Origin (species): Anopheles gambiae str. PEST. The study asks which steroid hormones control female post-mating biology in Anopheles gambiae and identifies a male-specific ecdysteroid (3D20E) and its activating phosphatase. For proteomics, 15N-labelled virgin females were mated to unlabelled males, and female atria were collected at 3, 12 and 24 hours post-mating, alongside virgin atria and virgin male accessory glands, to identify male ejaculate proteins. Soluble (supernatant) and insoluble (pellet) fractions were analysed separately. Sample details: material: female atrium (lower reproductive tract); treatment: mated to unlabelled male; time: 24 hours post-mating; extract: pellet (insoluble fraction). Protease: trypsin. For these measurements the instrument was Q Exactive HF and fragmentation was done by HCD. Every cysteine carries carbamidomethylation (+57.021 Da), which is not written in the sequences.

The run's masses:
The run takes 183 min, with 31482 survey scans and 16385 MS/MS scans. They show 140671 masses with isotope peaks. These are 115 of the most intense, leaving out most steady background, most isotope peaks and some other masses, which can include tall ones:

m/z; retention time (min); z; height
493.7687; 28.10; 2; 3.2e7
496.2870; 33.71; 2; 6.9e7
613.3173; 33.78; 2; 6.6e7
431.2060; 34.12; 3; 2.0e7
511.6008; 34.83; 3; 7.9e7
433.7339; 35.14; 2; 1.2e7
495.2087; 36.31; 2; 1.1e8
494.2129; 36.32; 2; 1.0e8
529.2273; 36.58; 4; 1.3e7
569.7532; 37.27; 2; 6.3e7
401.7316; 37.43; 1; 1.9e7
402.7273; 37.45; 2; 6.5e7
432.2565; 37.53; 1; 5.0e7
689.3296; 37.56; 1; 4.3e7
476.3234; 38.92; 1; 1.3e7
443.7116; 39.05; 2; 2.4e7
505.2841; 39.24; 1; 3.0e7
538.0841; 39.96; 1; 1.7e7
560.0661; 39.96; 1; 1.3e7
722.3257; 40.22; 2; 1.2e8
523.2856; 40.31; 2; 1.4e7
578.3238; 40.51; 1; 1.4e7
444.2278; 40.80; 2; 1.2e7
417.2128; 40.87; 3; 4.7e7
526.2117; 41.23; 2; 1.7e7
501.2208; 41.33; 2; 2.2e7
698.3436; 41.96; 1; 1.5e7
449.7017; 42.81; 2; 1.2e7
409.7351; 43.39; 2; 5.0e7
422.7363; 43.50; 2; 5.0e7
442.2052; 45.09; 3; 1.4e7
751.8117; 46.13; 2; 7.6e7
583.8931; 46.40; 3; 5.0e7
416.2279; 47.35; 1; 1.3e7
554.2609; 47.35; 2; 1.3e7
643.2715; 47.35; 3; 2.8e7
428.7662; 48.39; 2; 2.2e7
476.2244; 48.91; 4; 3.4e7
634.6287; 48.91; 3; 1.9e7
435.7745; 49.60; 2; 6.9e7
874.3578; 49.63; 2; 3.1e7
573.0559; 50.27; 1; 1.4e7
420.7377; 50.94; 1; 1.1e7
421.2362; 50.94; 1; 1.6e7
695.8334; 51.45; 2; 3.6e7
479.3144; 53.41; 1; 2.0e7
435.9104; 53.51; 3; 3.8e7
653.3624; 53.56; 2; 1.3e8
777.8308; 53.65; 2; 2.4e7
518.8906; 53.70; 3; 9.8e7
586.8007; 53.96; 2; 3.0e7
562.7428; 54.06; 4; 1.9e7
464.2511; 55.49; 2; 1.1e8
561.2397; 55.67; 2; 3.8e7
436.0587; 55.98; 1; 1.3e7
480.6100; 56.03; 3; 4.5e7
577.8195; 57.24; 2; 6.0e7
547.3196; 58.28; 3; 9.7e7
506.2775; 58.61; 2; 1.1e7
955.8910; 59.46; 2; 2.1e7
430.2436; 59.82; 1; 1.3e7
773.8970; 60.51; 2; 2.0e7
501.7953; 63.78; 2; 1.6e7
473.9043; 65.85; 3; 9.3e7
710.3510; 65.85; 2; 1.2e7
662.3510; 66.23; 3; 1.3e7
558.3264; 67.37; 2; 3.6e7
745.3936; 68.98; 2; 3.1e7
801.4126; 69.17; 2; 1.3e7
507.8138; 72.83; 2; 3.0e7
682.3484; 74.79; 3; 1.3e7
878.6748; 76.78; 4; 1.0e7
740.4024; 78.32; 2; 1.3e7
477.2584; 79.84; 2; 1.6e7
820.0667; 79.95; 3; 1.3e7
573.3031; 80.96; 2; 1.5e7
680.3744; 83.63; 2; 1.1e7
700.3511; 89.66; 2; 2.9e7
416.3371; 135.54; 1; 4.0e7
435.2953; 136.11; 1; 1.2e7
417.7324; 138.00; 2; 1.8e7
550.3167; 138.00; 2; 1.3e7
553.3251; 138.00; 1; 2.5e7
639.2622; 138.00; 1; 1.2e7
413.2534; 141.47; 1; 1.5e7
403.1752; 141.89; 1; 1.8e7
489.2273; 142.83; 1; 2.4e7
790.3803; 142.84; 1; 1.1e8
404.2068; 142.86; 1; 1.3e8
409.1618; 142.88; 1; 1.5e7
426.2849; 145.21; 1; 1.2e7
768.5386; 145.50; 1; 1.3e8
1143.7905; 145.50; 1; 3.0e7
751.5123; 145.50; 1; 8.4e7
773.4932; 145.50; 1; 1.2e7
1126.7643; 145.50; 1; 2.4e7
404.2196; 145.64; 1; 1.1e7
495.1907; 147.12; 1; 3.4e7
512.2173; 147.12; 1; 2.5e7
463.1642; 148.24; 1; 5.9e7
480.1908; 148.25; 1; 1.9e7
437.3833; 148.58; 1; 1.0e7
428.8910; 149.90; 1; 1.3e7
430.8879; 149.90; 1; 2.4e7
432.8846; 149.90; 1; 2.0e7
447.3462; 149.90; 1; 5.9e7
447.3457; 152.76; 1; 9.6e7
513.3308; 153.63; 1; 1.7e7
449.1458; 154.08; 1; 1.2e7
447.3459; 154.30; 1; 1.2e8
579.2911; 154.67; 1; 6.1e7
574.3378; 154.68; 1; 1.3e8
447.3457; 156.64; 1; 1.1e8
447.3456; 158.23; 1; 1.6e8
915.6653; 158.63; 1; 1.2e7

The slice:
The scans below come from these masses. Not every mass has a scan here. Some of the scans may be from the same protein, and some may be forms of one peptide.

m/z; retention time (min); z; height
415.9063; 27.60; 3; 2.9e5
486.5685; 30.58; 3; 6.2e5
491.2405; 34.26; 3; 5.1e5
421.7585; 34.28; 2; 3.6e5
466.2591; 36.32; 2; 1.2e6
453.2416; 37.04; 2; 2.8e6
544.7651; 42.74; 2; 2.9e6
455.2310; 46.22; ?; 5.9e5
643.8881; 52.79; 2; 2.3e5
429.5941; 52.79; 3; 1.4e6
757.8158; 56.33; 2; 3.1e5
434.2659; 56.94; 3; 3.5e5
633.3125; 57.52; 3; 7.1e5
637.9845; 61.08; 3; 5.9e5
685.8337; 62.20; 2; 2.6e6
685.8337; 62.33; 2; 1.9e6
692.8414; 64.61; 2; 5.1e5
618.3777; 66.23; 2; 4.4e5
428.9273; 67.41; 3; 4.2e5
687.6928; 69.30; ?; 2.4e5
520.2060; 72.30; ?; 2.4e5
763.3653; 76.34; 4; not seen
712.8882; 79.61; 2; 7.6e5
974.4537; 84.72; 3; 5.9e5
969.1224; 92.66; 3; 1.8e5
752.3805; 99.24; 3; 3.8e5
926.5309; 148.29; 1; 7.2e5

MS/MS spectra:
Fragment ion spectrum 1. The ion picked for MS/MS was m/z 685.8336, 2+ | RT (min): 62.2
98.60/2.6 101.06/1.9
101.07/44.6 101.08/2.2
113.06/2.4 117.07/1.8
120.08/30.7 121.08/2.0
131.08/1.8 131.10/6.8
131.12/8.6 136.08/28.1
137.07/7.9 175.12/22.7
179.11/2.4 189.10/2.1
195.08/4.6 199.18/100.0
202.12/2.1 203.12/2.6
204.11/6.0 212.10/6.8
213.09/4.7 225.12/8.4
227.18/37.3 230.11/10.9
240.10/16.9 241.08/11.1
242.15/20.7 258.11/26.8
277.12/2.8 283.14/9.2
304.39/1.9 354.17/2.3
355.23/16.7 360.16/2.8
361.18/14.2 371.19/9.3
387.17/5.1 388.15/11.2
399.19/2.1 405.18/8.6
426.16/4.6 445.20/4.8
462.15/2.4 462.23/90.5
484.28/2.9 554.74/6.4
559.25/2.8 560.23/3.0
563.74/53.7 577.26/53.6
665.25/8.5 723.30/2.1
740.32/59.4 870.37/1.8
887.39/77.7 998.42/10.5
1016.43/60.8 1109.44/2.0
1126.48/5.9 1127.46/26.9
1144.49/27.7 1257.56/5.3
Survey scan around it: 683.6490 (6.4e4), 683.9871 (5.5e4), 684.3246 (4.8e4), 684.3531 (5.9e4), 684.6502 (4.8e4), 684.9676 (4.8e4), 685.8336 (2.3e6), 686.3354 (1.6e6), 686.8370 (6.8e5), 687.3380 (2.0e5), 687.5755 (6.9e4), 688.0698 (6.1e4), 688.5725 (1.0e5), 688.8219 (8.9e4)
Suggested sequence: ILQEFYDTGER (prob. 0.99)
Protein: Transglutaminase (AGAP009099, D2K8K8)
Fragment assignments:
101.07,immonium Q
120.08,immonium F
136.08,immonium Y
175.12,y1
199.18,a2
227.18,b2
230.11,internal QE-CO
240.10,internal QE-H2O
242.15,internal LQ
258.11,internal QE
277.12,internal EF
355.23,b3
361.18,y3
371.19,internal LQE
387.17,internal QEF-H2O
405.18,internal QEF
426.16,internal FYD
445.20,y4-NH3
462.23,y4
484.28,b4
559.25,y5-H2O
560.23,y5-NH3
563.74,y9-H2O^2
577.26,y5
740.32,y6
887.39,y7
998.42,y8-H2O
1016.43,y8
1126.48,y9-H2O
1127.46,y9-NH3
1144.49,y9

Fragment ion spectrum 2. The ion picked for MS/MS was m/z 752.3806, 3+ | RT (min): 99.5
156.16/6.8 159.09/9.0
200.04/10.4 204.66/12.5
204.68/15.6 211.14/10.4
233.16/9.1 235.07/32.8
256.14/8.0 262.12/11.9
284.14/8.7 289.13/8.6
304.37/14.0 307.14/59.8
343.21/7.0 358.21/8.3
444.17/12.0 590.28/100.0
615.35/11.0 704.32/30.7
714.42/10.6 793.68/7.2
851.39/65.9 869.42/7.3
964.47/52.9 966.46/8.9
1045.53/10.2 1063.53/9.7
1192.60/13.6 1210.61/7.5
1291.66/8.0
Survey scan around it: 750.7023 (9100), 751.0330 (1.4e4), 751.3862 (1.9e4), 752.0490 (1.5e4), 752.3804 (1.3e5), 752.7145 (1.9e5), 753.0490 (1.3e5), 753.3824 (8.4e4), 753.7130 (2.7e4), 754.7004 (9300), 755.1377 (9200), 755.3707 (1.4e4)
Suggested sequence: SM(ox)TEIKEPLFVLFNPWCK (prob. 0.90)
Protein: Transglutaminase (AGAP009099, D2K8K8)
Fragment assignments:
159.09,immonium W
211.14,internal PL
235.07,b2
256.14,internal PW-CO
262.12,internal FN
284.14,internal PW
289.13,y2-H2O
307.14,y2
358.21,internal PLF
444.17,internal PWC
590.28,y4
704.32,y5
851.39,y6
964.47,y7
1045.53,b9
1063.53,y8
1192.60,b10
1210.61,y9
1291.66,b11

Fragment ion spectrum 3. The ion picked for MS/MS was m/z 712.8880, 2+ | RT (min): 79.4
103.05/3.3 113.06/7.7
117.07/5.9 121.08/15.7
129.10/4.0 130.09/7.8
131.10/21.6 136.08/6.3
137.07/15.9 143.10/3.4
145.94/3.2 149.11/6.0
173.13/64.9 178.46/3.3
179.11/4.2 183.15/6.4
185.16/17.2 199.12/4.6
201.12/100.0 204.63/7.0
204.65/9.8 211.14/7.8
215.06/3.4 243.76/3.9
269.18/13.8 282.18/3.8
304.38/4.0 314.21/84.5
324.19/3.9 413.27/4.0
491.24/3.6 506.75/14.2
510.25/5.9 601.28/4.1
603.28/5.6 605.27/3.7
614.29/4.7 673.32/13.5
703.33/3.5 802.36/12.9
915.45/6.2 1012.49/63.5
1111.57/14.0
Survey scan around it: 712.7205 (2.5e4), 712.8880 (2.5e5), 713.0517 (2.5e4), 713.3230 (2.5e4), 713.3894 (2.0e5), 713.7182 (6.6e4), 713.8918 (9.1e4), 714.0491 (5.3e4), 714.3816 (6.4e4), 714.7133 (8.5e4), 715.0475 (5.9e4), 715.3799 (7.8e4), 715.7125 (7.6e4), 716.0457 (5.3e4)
Suggested sequence: SIIVPLEYGE(me)YK (prob. 0.60)
Protein: Transglutaminase (AGAP009099, D2K8K8), if the peptide is right
Fragment assignments:
129.10,y1-H2O
130.09,y1-NH3
136.08,immonium Y
173.13,a2
183.15,internal PL-CO
201.12,b2
211.14,internal PL
314.21,b3
413.27,b4
506.75,y8^2
510.25,y4
673.32,y5
703.33,internal PLEYGE(me)
802.36,y6
915.45,y7
1012.49,y8
1111.57,y9

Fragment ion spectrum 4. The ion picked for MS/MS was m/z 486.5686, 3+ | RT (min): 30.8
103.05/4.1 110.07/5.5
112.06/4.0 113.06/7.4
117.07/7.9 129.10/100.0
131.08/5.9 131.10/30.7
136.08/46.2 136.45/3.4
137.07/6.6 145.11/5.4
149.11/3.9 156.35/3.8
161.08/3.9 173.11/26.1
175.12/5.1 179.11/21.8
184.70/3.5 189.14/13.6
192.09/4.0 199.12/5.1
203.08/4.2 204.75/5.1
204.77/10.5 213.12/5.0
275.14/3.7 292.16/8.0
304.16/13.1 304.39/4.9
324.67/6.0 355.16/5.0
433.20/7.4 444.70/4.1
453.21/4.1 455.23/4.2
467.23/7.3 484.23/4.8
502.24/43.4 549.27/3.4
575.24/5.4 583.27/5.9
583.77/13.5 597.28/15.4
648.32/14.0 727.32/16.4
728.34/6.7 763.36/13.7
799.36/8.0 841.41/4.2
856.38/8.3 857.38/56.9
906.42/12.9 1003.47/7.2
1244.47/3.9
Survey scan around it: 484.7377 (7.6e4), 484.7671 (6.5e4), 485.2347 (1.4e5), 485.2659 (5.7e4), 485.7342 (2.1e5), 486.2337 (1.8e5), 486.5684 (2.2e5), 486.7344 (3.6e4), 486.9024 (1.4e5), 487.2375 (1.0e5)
Suggested sequence: YKYPE(me)DSKEER (prob. 0.90)
Protein: Transglutaminase (AGAP009099, D2K8K8)
Fragment assignments:
136.08,immonium Y
175.12,y1
275.14,b2-NH3
292.16,b2
304.16,y2
324.67,y5^2
433.20,y3
444.70,y7-H2O^2
455.23,b3
502.24,y8^2
583.77,y9^2
648.32,y5
763.36,y6
906.42,y7
1003.47,y8

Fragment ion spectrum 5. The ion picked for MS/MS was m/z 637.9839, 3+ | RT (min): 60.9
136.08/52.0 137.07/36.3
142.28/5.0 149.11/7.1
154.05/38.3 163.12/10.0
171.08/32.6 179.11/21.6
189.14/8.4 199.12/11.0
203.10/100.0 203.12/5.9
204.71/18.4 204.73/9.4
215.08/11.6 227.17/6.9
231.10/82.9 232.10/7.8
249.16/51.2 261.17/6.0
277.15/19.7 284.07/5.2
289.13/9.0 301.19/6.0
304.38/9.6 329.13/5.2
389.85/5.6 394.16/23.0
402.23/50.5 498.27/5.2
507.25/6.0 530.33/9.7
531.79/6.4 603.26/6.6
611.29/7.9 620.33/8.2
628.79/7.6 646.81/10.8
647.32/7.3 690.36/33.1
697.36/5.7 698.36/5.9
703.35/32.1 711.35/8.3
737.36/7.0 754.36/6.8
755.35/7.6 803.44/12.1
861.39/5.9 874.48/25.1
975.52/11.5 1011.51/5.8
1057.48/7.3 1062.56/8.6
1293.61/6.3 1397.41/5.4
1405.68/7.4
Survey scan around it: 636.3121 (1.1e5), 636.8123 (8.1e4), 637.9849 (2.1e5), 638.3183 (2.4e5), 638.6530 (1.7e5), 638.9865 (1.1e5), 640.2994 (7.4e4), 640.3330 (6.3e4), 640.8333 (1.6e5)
Suggested sequence: SE(me)YILDDSTAICKPASK (prob. 0.90)
Protein: Transglutaminase (AGAP009099, D2K8K8)
Fragment assignments:
136.08,immonium Y
203.10,a2
227.17,internal IL
231.10,b2
249.16,internal YI-CO
277.15,internal YI
394.16,b3
402.23,y4
507.25,b4
530.33,y5
531.79,y10^2
620.33,b5
646.81,y12^2
690.36,y6
703.35,y13^2
803.44,y7
874.48,y8
975.52,y9
1062.56,y10
1405.68,y13

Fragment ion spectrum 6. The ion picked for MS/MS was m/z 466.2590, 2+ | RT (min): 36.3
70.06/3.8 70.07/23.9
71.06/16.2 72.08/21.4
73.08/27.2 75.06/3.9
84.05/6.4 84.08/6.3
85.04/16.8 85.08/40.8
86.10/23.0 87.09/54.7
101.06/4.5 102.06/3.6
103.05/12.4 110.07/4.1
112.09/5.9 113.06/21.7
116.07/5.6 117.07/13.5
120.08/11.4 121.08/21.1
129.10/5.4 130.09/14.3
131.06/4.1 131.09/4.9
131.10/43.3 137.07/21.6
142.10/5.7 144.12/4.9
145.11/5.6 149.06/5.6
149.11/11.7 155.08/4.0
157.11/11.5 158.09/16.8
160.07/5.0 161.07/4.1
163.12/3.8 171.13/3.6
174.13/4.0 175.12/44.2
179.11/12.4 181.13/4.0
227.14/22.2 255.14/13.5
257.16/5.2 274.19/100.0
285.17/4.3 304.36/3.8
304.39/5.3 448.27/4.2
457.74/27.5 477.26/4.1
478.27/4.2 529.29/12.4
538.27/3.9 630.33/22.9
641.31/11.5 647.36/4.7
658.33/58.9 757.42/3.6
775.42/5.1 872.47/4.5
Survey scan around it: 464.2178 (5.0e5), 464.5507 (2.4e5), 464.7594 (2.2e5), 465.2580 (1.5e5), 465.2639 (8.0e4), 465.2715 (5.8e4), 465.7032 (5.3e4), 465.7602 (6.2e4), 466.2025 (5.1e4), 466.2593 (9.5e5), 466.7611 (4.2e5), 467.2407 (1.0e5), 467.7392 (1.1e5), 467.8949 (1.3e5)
Suggested sequence: RGAPFEVR (prob. 0.95)
Protein: Transglutaminase (AGAP009099, D2K8K8)
Fragment assignments:
70.07,immonium P
72.08,immonium V
84.05,immonium E-H2O
102.06,immonium E
112.09,immonium R-NH3
120.08,immonium F
157.11,y1-H2O
158.09,y1-NH3
175.12,y1
257.16,y2-NH3
274.19,y2
285.17,b3
457.74,parent-NH3^2
529.29,b5
630.33,y5-NH3
641.31,b6-NH3
647.36,y5
658.33,b6
757.42,b7
775.42,y7

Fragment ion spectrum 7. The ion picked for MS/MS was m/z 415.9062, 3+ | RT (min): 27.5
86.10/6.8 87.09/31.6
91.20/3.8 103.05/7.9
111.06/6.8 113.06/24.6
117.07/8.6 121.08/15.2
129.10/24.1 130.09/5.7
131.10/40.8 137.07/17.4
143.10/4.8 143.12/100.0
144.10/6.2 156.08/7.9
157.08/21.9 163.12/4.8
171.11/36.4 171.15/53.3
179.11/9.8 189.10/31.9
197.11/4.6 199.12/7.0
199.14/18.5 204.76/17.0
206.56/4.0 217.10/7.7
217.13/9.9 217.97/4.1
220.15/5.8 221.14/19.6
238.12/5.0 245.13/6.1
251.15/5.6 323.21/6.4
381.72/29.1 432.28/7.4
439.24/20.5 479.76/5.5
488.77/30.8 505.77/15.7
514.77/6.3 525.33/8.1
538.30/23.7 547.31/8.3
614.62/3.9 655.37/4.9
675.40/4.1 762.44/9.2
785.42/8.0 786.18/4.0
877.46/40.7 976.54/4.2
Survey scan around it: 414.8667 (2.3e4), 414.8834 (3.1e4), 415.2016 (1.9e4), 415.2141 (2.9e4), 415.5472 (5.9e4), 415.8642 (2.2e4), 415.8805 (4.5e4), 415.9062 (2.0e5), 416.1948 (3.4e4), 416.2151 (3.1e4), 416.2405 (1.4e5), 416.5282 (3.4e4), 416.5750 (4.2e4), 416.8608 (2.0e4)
Suggested sequence: AVVVDSKDK(me)E(me)K (prob. 0.55); else AVVVDSKDKE(me)K(me) (prob. 0.15); else AVVVDSKD(me)KE(me)K (prob. 0.10)
The doubt is over which residue is modified.
Protein: Transglutaminase (AGAP009099, D2K8K8)
Fragment assignments for the first candidate:
129.10,y1-H2O
130.09,y1-NH3
143.12,a2
171.11,b2
381.72,y6^2
432.28,y3
439.24,y7^2
479.76,y8-H2O^2
488.77,y8^2
538.30,y9^2
547.31,y4
675.40,y5
762.44,y6
877.46,y7
976.54,y8

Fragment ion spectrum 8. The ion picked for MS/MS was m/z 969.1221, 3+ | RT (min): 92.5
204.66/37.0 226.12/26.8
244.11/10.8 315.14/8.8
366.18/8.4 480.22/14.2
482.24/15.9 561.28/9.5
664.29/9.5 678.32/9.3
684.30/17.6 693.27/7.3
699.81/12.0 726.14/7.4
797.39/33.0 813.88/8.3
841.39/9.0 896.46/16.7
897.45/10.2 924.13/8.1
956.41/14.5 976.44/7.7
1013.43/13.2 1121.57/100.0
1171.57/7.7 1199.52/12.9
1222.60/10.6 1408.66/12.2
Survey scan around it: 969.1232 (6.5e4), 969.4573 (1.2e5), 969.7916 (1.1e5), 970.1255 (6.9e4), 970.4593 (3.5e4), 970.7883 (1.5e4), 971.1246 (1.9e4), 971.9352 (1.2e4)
Suggested sequence: DLHNPTYDGWQAVDATPQVLSDGMFK (prob. 0.99)
Protein: Transglutaminase (AGAP009099, D2K8K8)
Fragment assignments:
226.12,internal PQ
244.11,internal GW
315.14,internal WQ
366.18,b3
480.22,b4
482.24,y4
561.28,y10^2
664.29,b11^2
678.32,b6
684.30,y6
699.81,b12^2
797.39,y7
841.39,b7
896.46,y8
956.41,b8
1013.43,b9
1121.57,y10
1199.52,b10
1222.60,y11
1408.66,y13

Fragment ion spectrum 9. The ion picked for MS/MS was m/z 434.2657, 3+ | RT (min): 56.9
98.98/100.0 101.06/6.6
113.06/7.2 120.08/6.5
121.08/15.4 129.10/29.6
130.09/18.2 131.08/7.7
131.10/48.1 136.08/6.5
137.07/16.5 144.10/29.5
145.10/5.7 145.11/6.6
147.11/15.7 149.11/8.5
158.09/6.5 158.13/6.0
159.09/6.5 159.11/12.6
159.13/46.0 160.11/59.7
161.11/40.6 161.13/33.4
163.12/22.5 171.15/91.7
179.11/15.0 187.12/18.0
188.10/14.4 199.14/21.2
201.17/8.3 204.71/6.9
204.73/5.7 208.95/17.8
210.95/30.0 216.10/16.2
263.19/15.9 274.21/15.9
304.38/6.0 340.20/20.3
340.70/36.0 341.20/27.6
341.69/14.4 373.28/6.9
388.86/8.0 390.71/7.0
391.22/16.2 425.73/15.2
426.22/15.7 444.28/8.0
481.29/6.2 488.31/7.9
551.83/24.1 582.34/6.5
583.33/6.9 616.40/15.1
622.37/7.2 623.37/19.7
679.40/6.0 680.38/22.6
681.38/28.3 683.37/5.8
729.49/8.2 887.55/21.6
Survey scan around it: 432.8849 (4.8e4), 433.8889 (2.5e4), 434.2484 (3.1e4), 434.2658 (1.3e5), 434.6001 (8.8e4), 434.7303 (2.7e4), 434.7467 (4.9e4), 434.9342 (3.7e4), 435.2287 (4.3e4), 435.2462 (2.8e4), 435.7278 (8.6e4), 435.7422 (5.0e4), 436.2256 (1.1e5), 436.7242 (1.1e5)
Suggested sequence: no confident match

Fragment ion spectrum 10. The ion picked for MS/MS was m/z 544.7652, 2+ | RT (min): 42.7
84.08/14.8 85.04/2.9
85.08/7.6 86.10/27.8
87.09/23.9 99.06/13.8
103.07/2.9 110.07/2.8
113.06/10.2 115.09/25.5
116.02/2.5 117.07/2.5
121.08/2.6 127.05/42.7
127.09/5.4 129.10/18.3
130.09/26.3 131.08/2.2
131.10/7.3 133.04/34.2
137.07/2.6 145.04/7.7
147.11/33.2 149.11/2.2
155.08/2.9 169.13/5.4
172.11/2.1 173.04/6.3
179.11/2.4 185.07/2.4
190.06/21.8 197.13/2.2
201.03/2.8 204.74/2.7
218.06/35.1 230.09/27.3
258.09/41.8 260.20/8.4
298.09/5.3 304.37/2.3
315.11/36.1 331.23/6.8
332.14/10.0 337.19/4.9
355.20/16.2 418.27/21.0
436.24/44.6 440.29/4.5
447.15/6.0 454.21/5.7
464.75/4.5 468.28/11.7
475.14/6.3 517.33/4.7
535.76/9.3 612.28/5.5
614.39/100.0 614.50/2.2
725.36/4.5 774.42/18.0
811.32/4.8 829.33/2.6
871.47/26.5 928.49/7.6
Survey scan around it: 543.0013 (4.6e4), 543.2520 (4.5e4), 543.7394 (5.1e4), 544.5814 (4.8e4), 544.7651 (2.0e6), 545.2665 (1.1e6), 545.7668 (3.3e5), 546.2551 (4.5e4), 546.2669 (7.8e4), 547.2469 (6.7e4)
Suggested sequence: CGPCPVSAIK (prob. 0.99)
Protein: Transglutaminase (AGAP009099, D2K8K8)
Fragment assignments:
84.08,immonium K-NH3
86.10,immonium L/I
127.09,internal GP-CO
129.10,y1-H2O
130.09,y1-NH3
133.04,a1
147.11,y1
155.08,internal GP
169.13,internal PV-CO
190.06,a2
197.13,internal PV
218.06,b2
230.09,internal PC-CO
258.09,internal PC
260.20,y2
315.11,b3
331.23,y3
355.20,internal PVSA
418.27,y4
436.24,y8^2
447.15,a4
454.21,internal PCPV
464.75,y9^2
468.28,internal PVSAI
475.14,b4
517.33,y5
535.76,parent-H2O^2
612.28,internal PCPVSA
614.39,y6
774.42,y7
811.32,b8-H2O
829.33,b8
871.47,y8
928.49,y9

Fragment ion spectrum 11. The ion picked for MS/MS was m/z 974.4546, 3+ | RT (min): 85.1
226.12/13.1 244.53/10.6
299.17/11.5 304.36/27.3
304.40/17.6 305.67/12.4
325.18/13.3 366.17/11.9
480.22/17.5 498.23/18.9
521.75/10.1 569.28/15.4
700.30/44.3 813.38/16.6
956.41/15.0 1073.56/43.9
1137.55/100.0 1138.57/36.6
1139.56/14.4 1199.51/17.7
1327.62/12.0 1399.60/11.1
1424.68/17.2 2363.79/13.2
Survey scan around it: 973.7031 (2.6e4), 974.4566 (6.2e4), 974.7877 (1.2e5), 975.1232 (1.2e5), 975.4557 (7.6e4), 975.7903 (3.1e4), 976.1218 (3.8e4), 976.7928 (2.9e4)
Against scan 8, the neutral mass is about 16.00 Da heavier. The peaks in common include that scan's b3, b4, b8 and b10. Shifted by that mass, divided by the ion's charge: that scan's y4 to 498.23, y6 to 700.30, y7 to 813.38, y10 to 1137.55, y10^2 to 569.28.
Suggested sequence: DLHNPTYDGWQAVDATPQVLSDGM(ox)FK (prob. 0.90)
Protein: Transglutaminase (AGAP009099, D2K8K8)
Fragment assignments:
226.12,internal PQ
299.17,internal QAV
325.18,internal PQV
366.17,b3
480.22,b4
498.23,y4
569.28,y10^2
700.30,y6
813.38,y7
956.41,b8
1073.56,y10-CH4SO
1137.55,y10
1199.51,b10
1424.68,y13

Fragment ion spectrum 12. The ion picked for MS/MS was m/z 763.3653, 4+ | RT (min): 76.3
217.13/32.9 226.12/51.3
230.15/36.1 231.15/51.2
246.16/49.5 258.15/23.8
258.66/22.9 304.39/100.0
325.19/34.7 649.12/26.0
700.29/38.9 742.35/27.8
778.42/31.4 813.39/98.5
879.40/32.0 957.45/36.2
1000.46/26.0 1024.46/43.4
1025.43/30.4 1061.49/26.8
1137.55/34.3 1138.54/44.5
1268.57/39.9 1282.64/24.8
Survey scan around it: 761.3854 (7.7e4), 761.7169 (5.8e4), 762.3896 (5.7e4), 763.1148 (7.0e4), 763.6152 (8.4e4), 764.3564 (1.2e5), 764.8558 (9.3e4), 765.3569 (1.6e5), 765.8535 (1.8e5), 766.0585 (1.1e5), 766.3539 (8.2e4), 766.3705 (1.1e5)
Suggested sequence: KDLHNPTYDGWQAVDATPQVLSDGM(ox)FK as its M+1 isotope (prob. 0.60)
Protein: Transglutaminase (AGAP009099, D2K8K8), if the peptide is right
Fragment assignments:
226.12,b2-H2O
325.19,internal PQV
700.29,y6
813.39,y7
1137.55,y10

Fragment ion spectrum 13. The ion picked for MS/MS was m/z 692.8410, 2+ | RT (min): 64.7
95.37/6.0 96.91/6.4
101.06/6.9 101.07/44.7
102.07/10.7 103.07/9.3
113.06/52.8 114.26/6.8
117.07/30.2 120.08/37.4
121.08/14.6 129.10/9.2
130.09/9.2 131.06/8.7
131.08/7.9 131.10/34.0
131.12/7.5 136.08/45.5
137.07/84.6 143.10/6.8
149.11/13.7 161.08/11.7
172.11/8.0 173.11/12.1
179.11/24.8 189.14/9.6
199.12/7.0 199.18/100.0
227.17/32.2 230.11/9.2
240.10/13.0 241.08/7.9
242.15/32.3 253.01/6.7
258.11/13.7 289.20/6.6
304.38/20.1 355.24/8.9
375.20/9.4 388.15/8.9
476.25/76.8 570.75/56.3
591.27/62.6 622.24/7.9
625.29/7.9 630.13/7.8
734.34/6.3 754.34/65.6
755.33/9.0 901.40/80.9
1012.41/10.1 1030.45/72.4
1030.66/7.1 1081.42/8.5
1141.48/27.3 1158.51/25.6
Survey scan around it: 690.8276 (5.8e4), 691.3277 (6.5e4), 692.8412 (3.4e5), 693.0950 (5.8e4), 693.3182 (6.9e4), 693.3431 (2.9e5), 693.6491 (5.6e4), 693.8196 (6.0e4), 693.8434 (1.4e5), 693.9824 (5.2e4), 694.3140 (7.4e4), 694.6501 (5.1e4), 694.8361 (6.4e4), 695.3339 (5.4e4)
Against scan 1, this peptide measures about 14.01 Da heavier. Recurring here: scan 1's b2 and b3. Moved by the same mass: scan 1's y1 to 189.14, y3 to 375.20, y4 to 476.25, y5 to 591.27, y6 to 754.34.
Suggested sequence: ILQEFYDTGER(me) (prob. 0.70); else ILQEFYDTGE(me)R (prob. 0.15)
The doubt is over which residue is modified.
Protein: Transglutaminase (AGAP009099, D2K8K8)
Fragment assignments for the first candidate:
101.07,immonium Q
120.08,immonium F
136.08,immonium Y
172.11,y1-NH3
189.14,y1
199.18,a2
227.17,b2
230.11,internal QE-CO
242.15,internal LQ
258.11,internal QE
355.24,b3
375.20,y3
476.25,y4
570.75,y9-H2O^2
591.27,y5
754.34,y6
901.40,y7
1030.45,y8
1141.48,y9-NH3
1158.51,y9

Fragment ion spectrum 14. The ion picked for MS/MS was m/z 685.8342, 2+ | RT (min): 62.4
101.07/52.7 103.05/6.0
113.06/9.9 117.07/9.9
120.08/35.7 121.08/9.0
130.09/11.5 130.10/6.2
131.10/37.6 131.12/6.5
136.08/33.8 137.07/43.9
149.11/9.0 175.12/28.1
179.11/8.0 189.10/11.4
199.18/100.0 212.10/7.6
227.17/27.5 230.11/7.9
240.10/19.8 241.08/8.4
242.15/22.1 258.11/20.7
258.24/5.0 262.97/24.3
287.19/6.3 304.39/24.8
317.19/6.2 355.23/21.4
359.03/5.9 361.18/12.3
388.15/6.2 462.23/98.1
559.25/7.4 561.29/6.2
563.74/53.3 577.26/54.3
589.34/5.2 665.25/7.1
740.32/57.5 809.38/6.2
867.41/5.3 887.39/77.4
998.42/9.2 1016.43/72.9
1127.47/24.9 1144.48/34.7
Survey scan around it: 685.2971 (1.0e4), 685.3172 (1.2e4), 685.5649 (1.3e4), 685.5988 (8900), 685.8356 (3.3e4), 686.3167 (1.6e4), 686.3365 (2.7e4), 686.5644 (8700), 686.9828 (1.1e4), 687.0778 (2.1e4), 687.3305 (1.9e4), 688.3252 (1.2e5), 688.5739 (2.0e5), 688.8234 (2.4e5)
The same precursor as scan 1 and at about the same time. The peaks in common include scan 1's y1, y3, y4, y5, y6, y7, y8 and y9.
Suggested sequence: ILQEFYDTGER (prob. 0.99)
Protein: Transglutaminase (AGAP009099, D2K8K8)
Fragment assignments:
101.07,immonium Q
120.08,immonium F
136.08,immonium Y
175.12,y1
199.18,a2
227.17,b2
230.11,internal QE-CO
240.10,internal QE-H2O
242.15,internal LQ
258.11,internal QE
355.23,b3
361.18,y3
462.23,y4
559.25,y5-H2O
563.74,y9-H2O^2
577.26,y5
740.32,y6
887.39,y7
998.42,y8-H2O
1016.43,y8
1127.47,y9-NH3
1144.48,y9

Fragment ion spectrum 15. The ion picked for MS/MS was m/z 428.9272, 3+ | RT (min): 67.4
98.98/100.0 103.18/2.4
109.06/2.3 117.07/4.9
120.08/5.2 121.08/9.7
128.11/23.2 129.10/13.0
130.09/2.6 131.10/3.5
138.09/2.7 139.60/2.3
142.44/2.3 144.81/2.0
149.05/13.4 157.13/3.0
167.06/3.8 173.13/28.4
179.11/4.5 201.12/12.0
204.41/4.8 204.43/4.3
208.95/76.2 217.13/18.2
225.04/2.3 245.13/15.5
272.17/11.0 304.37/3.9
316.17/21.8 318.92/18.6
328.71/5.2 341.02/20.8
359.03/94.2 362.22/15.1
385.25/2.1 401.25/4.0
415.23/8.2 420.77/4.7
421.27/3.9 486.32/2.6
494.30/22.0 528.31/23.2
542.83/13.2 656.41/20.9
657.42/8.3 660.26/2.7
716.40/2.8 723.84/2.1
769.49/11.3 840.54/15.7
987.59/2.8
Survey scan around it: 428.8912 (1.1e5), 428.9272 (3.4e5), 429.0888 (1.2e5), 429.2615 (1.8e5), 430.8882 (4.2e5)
Suggested sequence: VTPFAIKLE(me)PR (prob. 0.90)
Protein: Transglutaminase (AGAP009099, D2K8K8)
Fragment assignments:
120.08,immonium F
173.13,a2
201.12,b2
272.17,y2
316.17,internal PFA
328.71,y5^2
362.22,y9^3
385.25,y6^2
415.23,y3
420.77,y7^2
494.30,y8^2
528.31,y4
542.83,y9^2
656.41,y5
769.49,y6
840.54,y7
987.59,y8

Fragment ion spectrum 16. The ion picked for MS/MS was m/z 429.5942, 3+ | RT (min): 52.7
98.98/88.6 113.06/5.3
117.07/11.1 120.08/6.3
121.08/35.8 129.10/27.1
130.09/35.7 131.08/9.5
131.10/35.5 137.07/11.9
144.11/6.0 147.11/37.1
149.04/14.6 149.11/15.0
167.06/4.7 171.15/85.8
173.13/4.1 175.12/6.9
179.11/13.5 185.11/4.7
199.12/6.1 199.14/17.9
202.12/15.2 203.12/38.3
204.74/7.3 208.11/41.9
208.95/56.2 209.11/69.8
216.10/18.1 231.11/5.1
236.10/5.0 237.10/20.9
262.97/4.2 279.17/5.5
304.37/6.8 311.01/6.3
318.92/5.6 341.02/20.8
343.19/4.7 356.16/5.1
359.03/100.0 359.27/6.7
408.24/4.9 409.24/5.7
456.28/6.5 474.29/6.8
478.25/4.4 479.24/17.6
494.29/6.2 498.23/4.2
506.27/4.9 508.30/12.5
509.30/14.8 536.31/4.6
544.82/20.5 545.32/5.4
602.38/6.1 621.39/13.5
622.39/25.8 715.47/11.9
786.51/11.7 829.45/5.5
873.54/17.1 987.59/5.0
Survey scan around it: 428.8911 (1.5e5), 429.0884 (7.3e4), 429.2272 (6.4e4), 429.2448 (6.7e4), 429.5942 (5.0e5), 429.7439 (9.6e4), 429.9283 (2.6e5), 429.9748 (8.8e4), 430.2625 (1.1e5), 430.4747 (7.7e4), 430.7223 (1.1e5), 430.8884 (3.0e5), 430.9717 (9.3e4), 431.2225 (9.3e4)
Suggested sequence: VVTNSAIKDVLK (prob. 0.99)
Protein: Transglutaminase (AGAP009099, D2K8K8)
Fragment assignments:
129.10,y1-H2O
130.09,y1-NH3
147.11,y1
171.15,a2
199.14,b2
359.27,y3
456.28,y4-H2O
474.29,y4
494.29,y9^2
536.31,y10-NH3^2
544.82,y10^2
602.38,y5
715.47,y6
786.51,y7
873.54,y8
987.59,y9

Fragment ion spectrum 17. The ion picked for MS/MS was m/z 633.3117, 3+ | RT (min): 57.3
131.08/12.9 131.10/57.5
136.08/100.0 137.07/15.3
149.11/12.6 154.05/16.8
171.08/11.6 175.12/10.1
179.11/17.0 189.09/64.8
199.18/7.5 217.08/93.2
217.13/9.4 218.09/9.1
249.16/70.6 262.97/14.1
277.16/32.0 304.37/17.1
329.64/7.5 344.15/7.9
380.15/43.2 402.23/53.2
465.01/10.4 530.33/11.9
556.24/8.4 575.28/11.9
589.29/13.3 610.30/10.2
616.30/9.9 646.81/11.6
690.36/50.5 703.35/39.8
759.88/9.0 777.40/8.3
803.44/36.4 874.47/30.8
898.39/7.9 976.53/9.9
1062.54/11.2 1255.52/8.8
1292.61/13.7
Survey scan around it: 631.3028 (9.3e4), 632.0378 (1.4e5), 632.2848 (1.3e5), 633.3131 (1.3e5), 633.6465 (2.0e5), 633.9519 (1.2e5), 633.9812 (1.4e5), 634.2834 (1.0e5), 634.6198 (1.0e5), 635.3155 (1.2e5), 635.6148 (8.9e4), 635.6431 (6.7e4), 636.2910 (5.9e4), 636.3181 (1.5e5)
Against scan 5, the neutral mass is about 14.02 Da lighter. Shared peaks include that scan's y4, y5, y6, y7, y8, y10, y12^2 and y13^2. Shifted by that mass: scan 5's b2 to 217.08, b3 to 380.15.
Suggested sequence: SEYILDDSTAICKPASK (prob. 0.99)
Protein: Transglutaminase (AGAP009099, D2K8K8)
Fragment assignments:
136.08,immonium Y
189.09,a2
217.08,b2
218.09,b2 M+1
249.16,internal YI-CO
277.16,internal YI
380.15,b3
402.23,y4
530.33,y5
589.29,y11^2
646.81,y12^2
690.36,y6
703.35,y13^2
803.44,y7
874.47,y8
1062.54,y10
1292.61,y12

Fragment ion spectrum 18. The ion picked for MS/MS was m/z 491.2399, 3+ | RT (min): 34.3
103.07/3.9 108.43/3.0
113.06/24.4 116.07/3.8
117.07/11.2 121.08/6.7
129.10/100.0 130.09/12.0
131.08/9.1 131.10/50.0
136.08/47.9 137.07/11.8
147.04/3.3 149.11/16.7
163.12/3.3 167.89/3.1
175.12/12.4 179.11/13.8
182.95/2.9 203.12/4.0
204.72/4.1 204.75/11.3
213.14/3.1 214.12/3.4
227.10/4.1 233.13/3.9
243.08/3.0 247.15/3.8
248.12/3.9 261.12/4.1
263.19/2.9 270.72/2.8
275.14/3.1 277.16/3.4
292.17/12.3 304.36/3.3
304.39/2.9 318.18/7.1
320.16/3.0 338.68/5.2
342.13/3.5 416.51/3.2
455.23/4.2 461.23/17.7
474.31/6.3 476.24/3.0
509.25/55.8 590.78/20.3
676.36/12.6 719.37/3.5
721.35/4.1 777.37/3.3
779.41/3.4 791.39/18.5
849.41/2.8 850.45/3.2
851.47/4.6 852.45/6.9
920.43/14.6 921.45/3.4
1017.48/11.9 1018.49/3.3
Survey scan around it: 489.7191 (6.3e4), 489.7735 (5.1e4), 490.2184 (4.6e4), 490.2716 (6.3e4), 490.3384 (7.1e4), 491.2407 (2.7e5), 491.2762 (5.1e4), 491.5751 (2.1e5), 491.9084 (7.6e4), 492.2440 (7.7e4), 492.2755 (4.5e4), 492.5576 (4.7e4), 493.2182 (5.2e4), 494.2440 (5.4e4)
Relative to scan 4, this peptide measures about 14.01 Da heavier. Recurring here: that scan's b2, b3 and y1. Shifted by that mass, divided by the ion's charge: scan 4's y2 to 318.18, y7 to 920.43, y8 to 1017.48, y8^2 to 509.25, y9^2 to 590.78.
Suggested sequence: YKYPEDSKE(me)E(me)R (prob. 0.90)
Protein: Transglutaminase (AGAP009099, D2K8K8)
Fragment assignments:
136.08,immonium Y
175.12,y1
275.14,b2-NH3
292.17,b2
318.18,y2
338.68,y5^2
455.23,b3
461.23,y3
509.25,y8^2
590.78,y9^2
676.36,y5
791.39,y6
920.43,y7
1017.48,y8

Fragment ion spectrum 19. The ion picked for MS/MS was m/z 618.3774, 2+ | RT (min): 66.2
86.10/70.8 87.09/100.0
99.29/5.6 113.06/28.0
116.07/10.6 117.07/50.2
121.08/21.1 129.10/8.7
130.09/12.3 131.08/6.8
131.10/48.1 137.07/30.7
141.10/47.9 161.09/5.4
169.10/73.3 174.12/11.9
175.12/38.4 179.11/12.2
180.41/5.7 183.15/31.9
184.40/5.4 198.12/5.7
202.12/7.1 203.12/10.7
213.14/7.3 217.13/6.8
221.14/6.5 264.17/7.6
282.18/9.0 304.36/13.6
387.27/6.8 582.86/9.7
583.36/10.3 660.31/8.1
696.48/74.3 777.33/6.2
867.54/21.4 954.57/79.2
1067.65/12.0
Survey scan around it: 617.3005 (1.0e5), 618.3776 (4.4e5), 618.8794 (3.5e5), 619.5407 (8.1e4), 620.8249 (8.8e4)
Suggested sequence: APISGNPVLVIR (prob. 0.98)
Protein: Transglutaminase (AGAP009099, D2K8K8)
Fragment assignments:
86.10,immonium L/I
141.10,a2
169.10,b2
175.12,y1
264.17,b3-H2O
282.18,b3
387.27,y3
582.86,y11^2
583.36,y11^2 M+1
696.48,y6
867.54,y8
954.57,y9
1067.65,y10

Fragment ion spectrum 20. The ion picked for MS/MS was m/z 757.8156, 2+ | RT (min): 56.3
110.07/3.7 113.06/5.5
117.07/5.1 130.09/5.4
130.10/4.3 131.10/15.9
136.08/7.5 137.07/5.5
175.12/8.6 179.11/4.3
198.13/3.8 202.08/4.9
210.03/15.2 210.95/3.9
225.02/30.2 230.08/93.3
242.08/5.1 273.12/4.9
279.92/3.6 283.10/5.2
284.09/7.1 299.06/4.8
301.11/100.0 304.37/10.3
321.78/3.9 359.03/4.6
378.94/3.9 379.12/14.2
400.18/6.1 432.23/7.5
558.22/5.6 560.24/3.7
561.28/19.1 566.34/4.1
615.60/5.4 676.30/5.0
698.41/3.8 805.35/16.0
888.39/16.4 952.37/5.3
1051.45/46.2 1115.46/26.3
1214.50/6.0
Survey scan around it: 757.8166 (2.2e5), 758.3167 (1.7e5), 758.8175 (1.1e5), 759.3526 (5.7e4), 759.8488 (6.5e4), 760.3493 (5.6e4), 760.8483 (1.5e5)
Suggested sequence: NDAVYM(ox)EDEAWR (prob. 0.99)
Protein: Transglutaminase (AGAP009099, D2K8K8)
Fragment assignments:
136.08,immonium Y
175.12,y1
202.08,a2
230.08,b2
273.12,a3
283.10,b3-H2O
284.09,b3-NH3
301.11,b3
400.18,b4
432.23,y3
558.22,y8^2
561.28,y4
676.30,y5
805.35,y6
952.37,y7
1051.45,y8-CH4SO
1115.46,y8
1214.50,y9

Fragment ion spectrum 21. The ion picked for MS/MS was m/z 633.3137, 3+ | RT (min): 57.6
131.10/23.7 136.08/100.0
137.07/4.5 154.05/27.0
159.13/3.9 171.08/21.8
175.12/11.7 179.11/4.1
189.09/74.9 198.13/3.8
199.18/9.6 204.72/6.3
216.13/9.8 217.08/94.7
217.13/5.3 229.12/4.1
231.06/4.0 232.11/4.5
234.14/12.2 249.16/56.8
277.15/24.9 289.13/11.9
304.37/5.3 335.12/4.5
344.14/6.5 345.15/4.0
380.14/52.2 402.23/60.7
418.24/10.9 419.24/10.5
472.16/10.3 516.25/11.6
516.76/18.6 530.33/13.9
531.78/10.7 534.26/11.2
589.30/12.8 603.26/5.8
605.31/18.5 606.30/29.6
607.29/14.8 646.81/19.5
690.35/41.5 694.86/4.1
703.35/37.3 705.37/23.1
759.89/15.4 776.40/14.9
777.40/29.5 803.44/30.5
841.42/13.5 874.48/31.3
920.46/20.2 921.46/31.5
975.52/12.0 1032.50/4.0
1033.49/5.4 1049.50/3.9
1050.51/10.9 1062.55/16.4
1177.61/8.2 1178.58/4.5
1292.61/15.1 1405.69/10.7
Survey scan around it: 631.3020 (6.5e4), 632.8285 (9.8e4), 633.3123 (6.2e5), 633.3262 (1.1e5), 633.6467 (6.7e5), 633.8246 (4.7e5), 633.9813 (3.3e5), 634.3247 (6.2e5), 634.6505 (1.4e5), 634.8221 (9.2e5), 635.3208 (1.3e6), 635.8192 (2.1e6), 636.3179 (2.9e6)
The same precursor as scan 17 and at about the same time. Recurring here: scan 17's y6, y7, y8, y10, y11^2, y12, y12^2 and y13^2.
Suggested sequence: SEYILDDSTAICKPASK (prob. 0.99)
Protein: Transglutaminase (AGAP009099, D2K8K8)
Fragment assignments:
136.08,immonium Y
189.09,a2
216.13,y2-H2O
217.08,b2
229.12,internal LD
231.06,internal DD
234.14,y2
249.16,internal YI-CO
277.15,internal YI
289.13,internal CK
344.14,internal LDD
380.14,b3
402.23,y4
530.33,y5
531.78,y10^2
589.30,y11^2
646.81,y12^2
690.35,y6
703.35,y13^2
759.89,y14^2
803.44,y7
841.42,y15^2
874.48,y8
975.52,y9
1062.55,y10
1177.61,y11
1292.61,y12
1405.69,y13

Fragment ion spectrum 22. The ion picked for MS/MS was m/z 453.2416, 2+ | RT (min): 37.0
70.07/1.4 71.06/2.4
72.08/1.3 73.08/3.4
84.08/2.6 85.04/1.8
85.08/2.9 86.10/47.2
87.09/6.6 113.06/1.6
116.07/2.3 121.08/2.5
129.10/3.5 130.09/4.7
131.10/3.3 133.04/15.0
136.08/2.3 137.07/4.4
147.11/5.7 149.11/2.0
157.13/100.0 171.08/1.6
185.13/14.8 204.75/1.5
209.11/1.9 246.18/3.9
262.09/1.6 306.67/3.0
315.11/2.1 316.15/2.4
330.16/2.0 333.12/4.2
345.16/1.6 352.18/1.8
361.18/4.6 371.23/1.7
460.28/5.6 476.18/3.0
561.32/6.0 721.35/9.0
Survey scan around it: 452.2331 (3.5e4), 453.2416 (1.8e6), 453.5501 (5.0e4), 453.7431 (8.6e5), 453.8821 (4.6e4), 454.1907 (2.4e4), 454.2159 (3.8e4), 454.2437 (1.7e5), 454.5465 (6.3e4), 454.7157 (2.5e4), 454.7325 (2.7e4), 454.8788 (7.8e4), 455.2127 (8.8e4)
Suggested sequence: AICTAE(me)VK (prob. 0.90)
Protein: Transglutaminase (AGAP009099, D2K8K8)
Fragment assignments:
72.08,immonium V
84.08,immonium K-NH3
86.10,immonium L/I
129.10,y1-H2O
130.09,y1-NH3
133.04,immonium C(cam)
147.11,y1
157.13,a2
185.13,b2
246.18,y2
262.09,internal CT
315.11,internal CTA-H2O
316.15,internal TAE(me)
333.12,internal CTA
345.16,b3
352.18,y6-H2O^2
361.18,y6^2
371.23,y3-H2O
460.28,y4
476.18,internal CTAE(me)
561.32,y5
721.35,y6

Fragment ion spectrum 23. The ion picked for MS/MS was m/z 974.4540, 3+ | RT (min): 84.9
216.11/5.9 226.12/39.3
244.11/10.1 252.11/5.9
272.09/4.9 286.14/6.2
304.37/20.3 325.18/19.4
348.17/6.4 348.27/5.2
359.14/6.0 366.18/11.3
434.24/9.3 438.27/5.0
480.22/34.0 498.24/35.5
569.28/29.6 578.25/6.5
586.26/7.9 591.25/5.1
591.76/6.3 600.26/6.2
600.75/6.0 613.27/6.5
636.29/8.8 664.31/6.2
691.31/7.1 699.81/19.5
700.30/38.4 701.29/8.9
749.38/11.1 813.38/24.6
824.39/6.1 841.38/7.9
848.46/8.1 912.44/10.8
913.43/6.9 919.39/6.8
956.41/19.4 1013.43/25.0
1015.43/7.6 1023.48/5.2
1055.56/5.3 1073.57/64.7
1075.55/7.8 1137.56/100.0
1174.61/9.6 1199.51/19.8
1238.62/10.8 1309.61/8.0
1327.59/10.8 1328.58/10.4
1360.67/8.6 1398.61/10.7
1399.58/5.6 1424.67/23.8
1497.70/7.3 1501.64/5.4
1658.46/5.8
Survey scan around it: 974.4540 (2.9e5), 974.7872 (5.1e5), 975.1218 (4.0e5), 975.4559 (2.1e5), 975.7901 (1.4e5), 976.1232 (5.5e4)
The same precursor as scan 11 and at about the same time. Recurring here: scan 11's b8, b10, y4, y6, y7, y10, y10^2 and y13.
Suggested sequence: DLHNPTYDGWQAVDATPQVLSDGM(ox)FK (prob. 0.99)
Protein: Transglutaminase (AGAP009099, D2K8K8)
Fragment assignments:
216.11,internal GW-CO
226.12,internal PQ
244.11,internal GW
252.11,internal HN
286.14,internal AVD
325.18,internal PQV
348.17,b3-H2O
359.14,internal DGW
366.18,b3
434.24,y4-CH4SO
438.27,internal PQVL
480.22,b4
498.24,y4
569.28,y10^2
591.25,b10-H2O^2
600.26,b10^2
613.27,y5
636.29,y6-CH4SO
691.31,b12-NH3^2
699.81,b12^2
700.30,y6
813.38,y7
841.38,b7
848.46,y8-CH4SO
912.44,y8
956.41,b8
1013.43,b9
1023.48,y9-NH3
1073.57,y10-CH4SO
1137.56,y10
1174.61,y11-CH4SO
1199.51,b10
1238.62,y11
1360.67,y13-CH4SO
1398.61,b12
1424.67,y13

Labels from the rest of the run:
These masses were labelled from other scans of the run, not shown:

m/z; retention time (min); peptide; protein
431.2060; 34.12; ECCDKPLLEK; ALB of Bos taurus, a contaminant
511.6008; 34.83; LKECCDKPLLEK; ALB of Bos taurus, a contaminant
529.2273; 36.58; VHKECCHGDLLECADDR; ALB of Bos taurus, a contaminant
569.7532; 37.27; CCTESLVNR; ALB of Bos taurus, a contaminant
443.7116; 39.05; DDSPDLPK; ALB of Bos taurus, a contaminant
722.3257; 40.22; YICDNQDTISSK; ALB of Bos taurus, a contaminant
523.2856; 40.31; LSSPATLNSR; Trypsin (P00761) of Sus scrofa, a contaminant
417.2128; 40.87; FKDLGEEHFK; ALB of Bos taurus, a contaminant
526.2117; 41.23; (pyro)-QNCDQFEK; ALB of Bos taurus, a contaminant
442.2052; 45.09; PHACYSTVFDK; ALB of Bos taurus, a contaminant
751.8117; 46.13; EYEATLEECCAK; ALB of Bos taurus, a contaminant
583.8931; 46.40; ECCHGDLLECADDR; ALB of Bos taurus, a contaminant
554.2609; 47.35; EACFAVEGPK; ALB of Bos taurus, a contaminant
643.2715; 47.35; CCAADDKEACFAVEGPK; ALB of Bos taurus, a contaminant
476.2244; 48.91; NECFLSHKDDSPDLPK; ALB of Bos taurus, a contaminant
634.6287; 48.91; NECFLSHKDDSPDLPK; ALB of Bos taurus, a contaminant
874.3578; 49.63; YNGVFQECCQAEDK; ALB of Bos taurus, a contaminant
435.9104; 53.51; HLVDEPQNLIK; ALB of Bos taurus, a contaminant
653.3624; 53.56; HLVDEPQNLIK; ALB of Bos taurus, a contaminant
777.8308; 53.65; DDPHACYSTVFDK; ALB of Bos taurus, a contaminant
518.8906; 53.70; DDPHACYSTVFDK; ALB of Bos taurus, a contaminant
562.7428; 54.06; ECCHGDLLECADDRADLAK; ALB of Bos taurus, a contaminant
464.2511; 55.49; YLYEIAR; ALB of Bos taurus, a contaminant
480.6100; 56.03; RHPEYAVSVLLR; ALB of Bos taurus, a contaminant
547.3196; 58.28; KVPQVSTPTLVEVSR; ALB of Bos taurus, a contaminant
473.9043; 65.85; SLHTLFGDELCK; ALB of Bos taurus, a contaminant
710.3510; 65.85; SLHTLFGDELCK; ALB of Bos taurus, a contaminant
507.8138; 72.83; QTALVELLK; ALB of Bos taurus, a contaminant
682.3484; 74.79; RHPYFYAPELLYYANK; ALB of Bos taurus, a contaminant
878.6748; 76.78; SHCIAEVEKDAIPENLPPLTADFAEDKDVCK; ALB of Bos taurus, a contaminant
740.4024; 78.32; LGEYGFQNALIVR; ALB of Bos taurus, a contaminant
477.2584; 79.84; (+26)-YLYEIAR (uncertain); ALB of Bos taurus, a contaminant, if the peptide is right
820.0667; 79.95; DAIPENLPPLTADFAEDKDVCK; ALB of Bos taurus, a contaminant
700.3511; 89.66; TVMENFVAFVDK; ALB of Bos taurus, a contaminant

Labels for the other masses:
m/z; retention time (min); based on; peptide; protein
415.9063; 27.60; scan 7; AVVVDSKDK(me)E(me)K (site uncertain); Transglutaminase (D2K8K8)
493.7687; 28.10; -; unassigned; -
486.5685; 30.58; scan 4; YKYPE(me)DSKEER; Transglutaminase (D2K8K8)
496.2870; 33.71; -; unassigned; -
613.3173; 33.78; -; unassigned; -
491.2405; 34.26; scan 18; YKYPEDSKE(me)E(me)R; Transglutaminase (D2K8K8)
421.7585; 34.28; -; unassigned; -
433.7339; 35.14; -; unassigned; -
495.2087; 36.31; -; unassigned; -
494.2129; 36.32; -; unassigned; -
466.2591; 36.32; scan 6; RGAPFEVR; Transglutaminase (D2K8K8)
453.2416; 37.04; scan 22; AICTAE(me)VK; Transglutaminase (D2K8K8)
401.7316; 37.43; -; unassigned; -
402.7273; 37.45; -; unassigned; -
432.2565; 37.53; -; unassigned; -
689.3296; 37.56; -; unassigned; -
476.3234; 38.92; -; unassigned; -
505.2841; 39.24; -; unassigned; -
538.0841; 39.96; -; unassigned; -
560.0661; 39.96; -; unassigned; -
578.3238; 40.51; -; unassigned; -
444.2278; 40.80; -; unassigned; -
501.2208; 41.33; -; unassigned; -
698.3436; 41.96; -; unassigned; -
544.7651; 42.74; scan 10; CGPCPVSAIK; Transglutaminase (D2K8K8)
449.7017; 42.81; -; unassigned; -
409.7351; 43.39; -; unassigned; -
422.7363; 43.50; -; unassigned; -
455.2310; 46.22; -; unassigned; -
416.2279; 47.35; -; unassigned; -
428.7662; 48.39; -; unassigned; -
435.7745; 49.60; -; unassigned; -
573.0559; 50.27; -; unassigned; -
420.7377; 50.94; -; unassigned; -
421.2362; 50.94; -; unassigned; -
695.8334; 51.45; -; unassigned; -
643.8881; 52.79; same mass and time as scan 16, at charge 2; VVTNSAIKDVLK; Transglutaminase (D2K8K8)
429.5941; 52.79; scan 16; VVTNSAIKDVLK; Transglutaminase (D2K8K8)
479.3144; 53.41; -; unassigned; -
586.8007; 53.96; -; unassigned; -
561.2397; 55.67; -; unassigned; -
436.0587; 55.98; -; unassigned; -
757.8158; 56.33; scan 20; NDAVYM(ox)EDEAWR; Transglutaminase (D2K8K8)
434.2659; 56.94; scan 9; unassigned; -
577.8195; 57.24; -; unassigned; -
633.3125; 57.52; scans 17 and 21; SEYILDDSTAICKPASK; Transglutaminase (D2K8K8)
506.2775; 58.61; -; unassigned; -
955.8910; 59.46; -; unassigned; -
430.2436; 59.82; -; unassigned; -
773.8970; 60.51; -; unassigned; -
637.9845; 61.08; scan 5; SE(me)YILDDSTAICKPASK; Transglutaminase (D2K8K8)
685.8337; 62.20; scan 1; ILQEFYDTGER; Transglutaminase (D2K8K8)
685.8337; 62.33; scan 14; ILQEFYDTGER; Transglutaminase (D2K8K8)
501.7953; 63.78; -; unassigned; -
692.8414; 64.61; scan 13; ILQEFYDTGER(me) (site uncertain); Transglutaminase (D2K8K8)
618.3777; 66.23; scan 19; APISGNPVLVIR; Transglutaminase (D2K8K8)
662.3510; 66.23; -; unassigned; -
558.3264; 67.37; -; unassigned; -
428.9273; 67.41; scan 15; VTPFAIKLE(me)PR; Transglutaminase (D2K8K8)
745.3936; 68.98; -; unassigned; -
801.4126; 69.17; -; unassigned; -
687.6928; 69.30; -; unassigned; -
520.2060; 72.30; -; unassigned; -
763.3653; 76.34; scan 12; KDLHNPTYDGWQAVDATPQVLSDGM(ox)FK as its M+1 isotope (uncertain); Transglutaminase (D2K8K8), if the peptide is right
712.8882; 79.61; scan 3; SIIVPLEYGE(me)YK (uncertain); Transglutaminase (D2K8K8), if the peptide is right
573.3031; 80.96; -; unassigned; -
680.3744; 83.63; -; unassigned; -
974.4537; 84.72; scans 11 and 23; DLHNPTYDGWQAVDATPQVLSDGM(ox)FK; Transglutaminase (D2K8K8)
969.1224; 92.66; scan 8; DLHNPTYDGWQAVDATPQVLSDGMFK; Transglutaminase (D2K8K8)
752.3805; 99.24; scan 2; SM(ox)TEIKEPLFVLFNPWCK; Transglutaminase (D2K8K8)
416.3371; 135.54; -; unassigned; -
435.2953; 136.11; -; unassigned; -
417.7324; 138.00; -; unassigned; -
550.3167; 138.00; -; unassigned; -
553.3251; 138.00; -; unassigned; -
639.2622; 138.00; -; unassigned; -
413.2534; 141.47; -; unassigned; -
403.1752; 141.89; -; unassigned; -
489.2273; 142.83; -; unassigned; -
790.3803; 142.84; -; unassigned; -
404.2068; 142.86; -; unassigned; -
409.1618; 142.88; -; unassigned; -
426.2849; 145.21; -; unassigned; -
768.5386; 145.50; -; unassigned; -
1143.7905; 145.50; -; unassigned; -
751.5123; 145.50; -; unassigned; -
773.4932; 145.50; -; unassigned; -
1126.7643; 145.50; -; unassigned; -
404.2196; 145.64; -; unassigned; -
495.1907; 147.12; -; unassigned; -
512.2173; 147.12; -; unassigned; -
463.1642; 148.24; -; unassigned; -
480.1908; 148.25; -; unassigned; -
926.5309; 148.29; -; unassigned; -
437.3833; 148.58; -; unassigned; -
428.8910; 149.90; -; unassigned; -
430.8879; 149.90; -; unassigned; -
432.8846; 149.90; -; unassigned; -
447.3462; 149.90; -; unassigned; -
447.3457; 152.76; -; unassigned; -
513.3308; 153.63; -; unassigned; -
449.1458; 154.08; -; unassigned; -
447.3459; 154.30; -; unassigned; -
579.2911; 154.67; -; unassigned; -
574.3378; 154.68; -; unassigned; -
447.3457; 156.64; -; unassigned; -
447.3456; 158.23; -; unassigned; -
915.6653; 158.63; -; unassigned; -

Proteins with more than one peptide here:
- Scans 1, 2, 4, 5, 6, 7, 8, 10, 11, 13, 14, 15, 16, 17, 18, 19, 20, 21, 22 and 23: 13 peptides of Transglutaminase (AGAP009099, D2K8K8). These scans cover residues 16-27, 66-73, 134-144, 179-225, 257-268, 306-316, 392-427, 491-501, 593-603 and 629-636 of its 748 residues. Scans 3 and 12 may belong here too.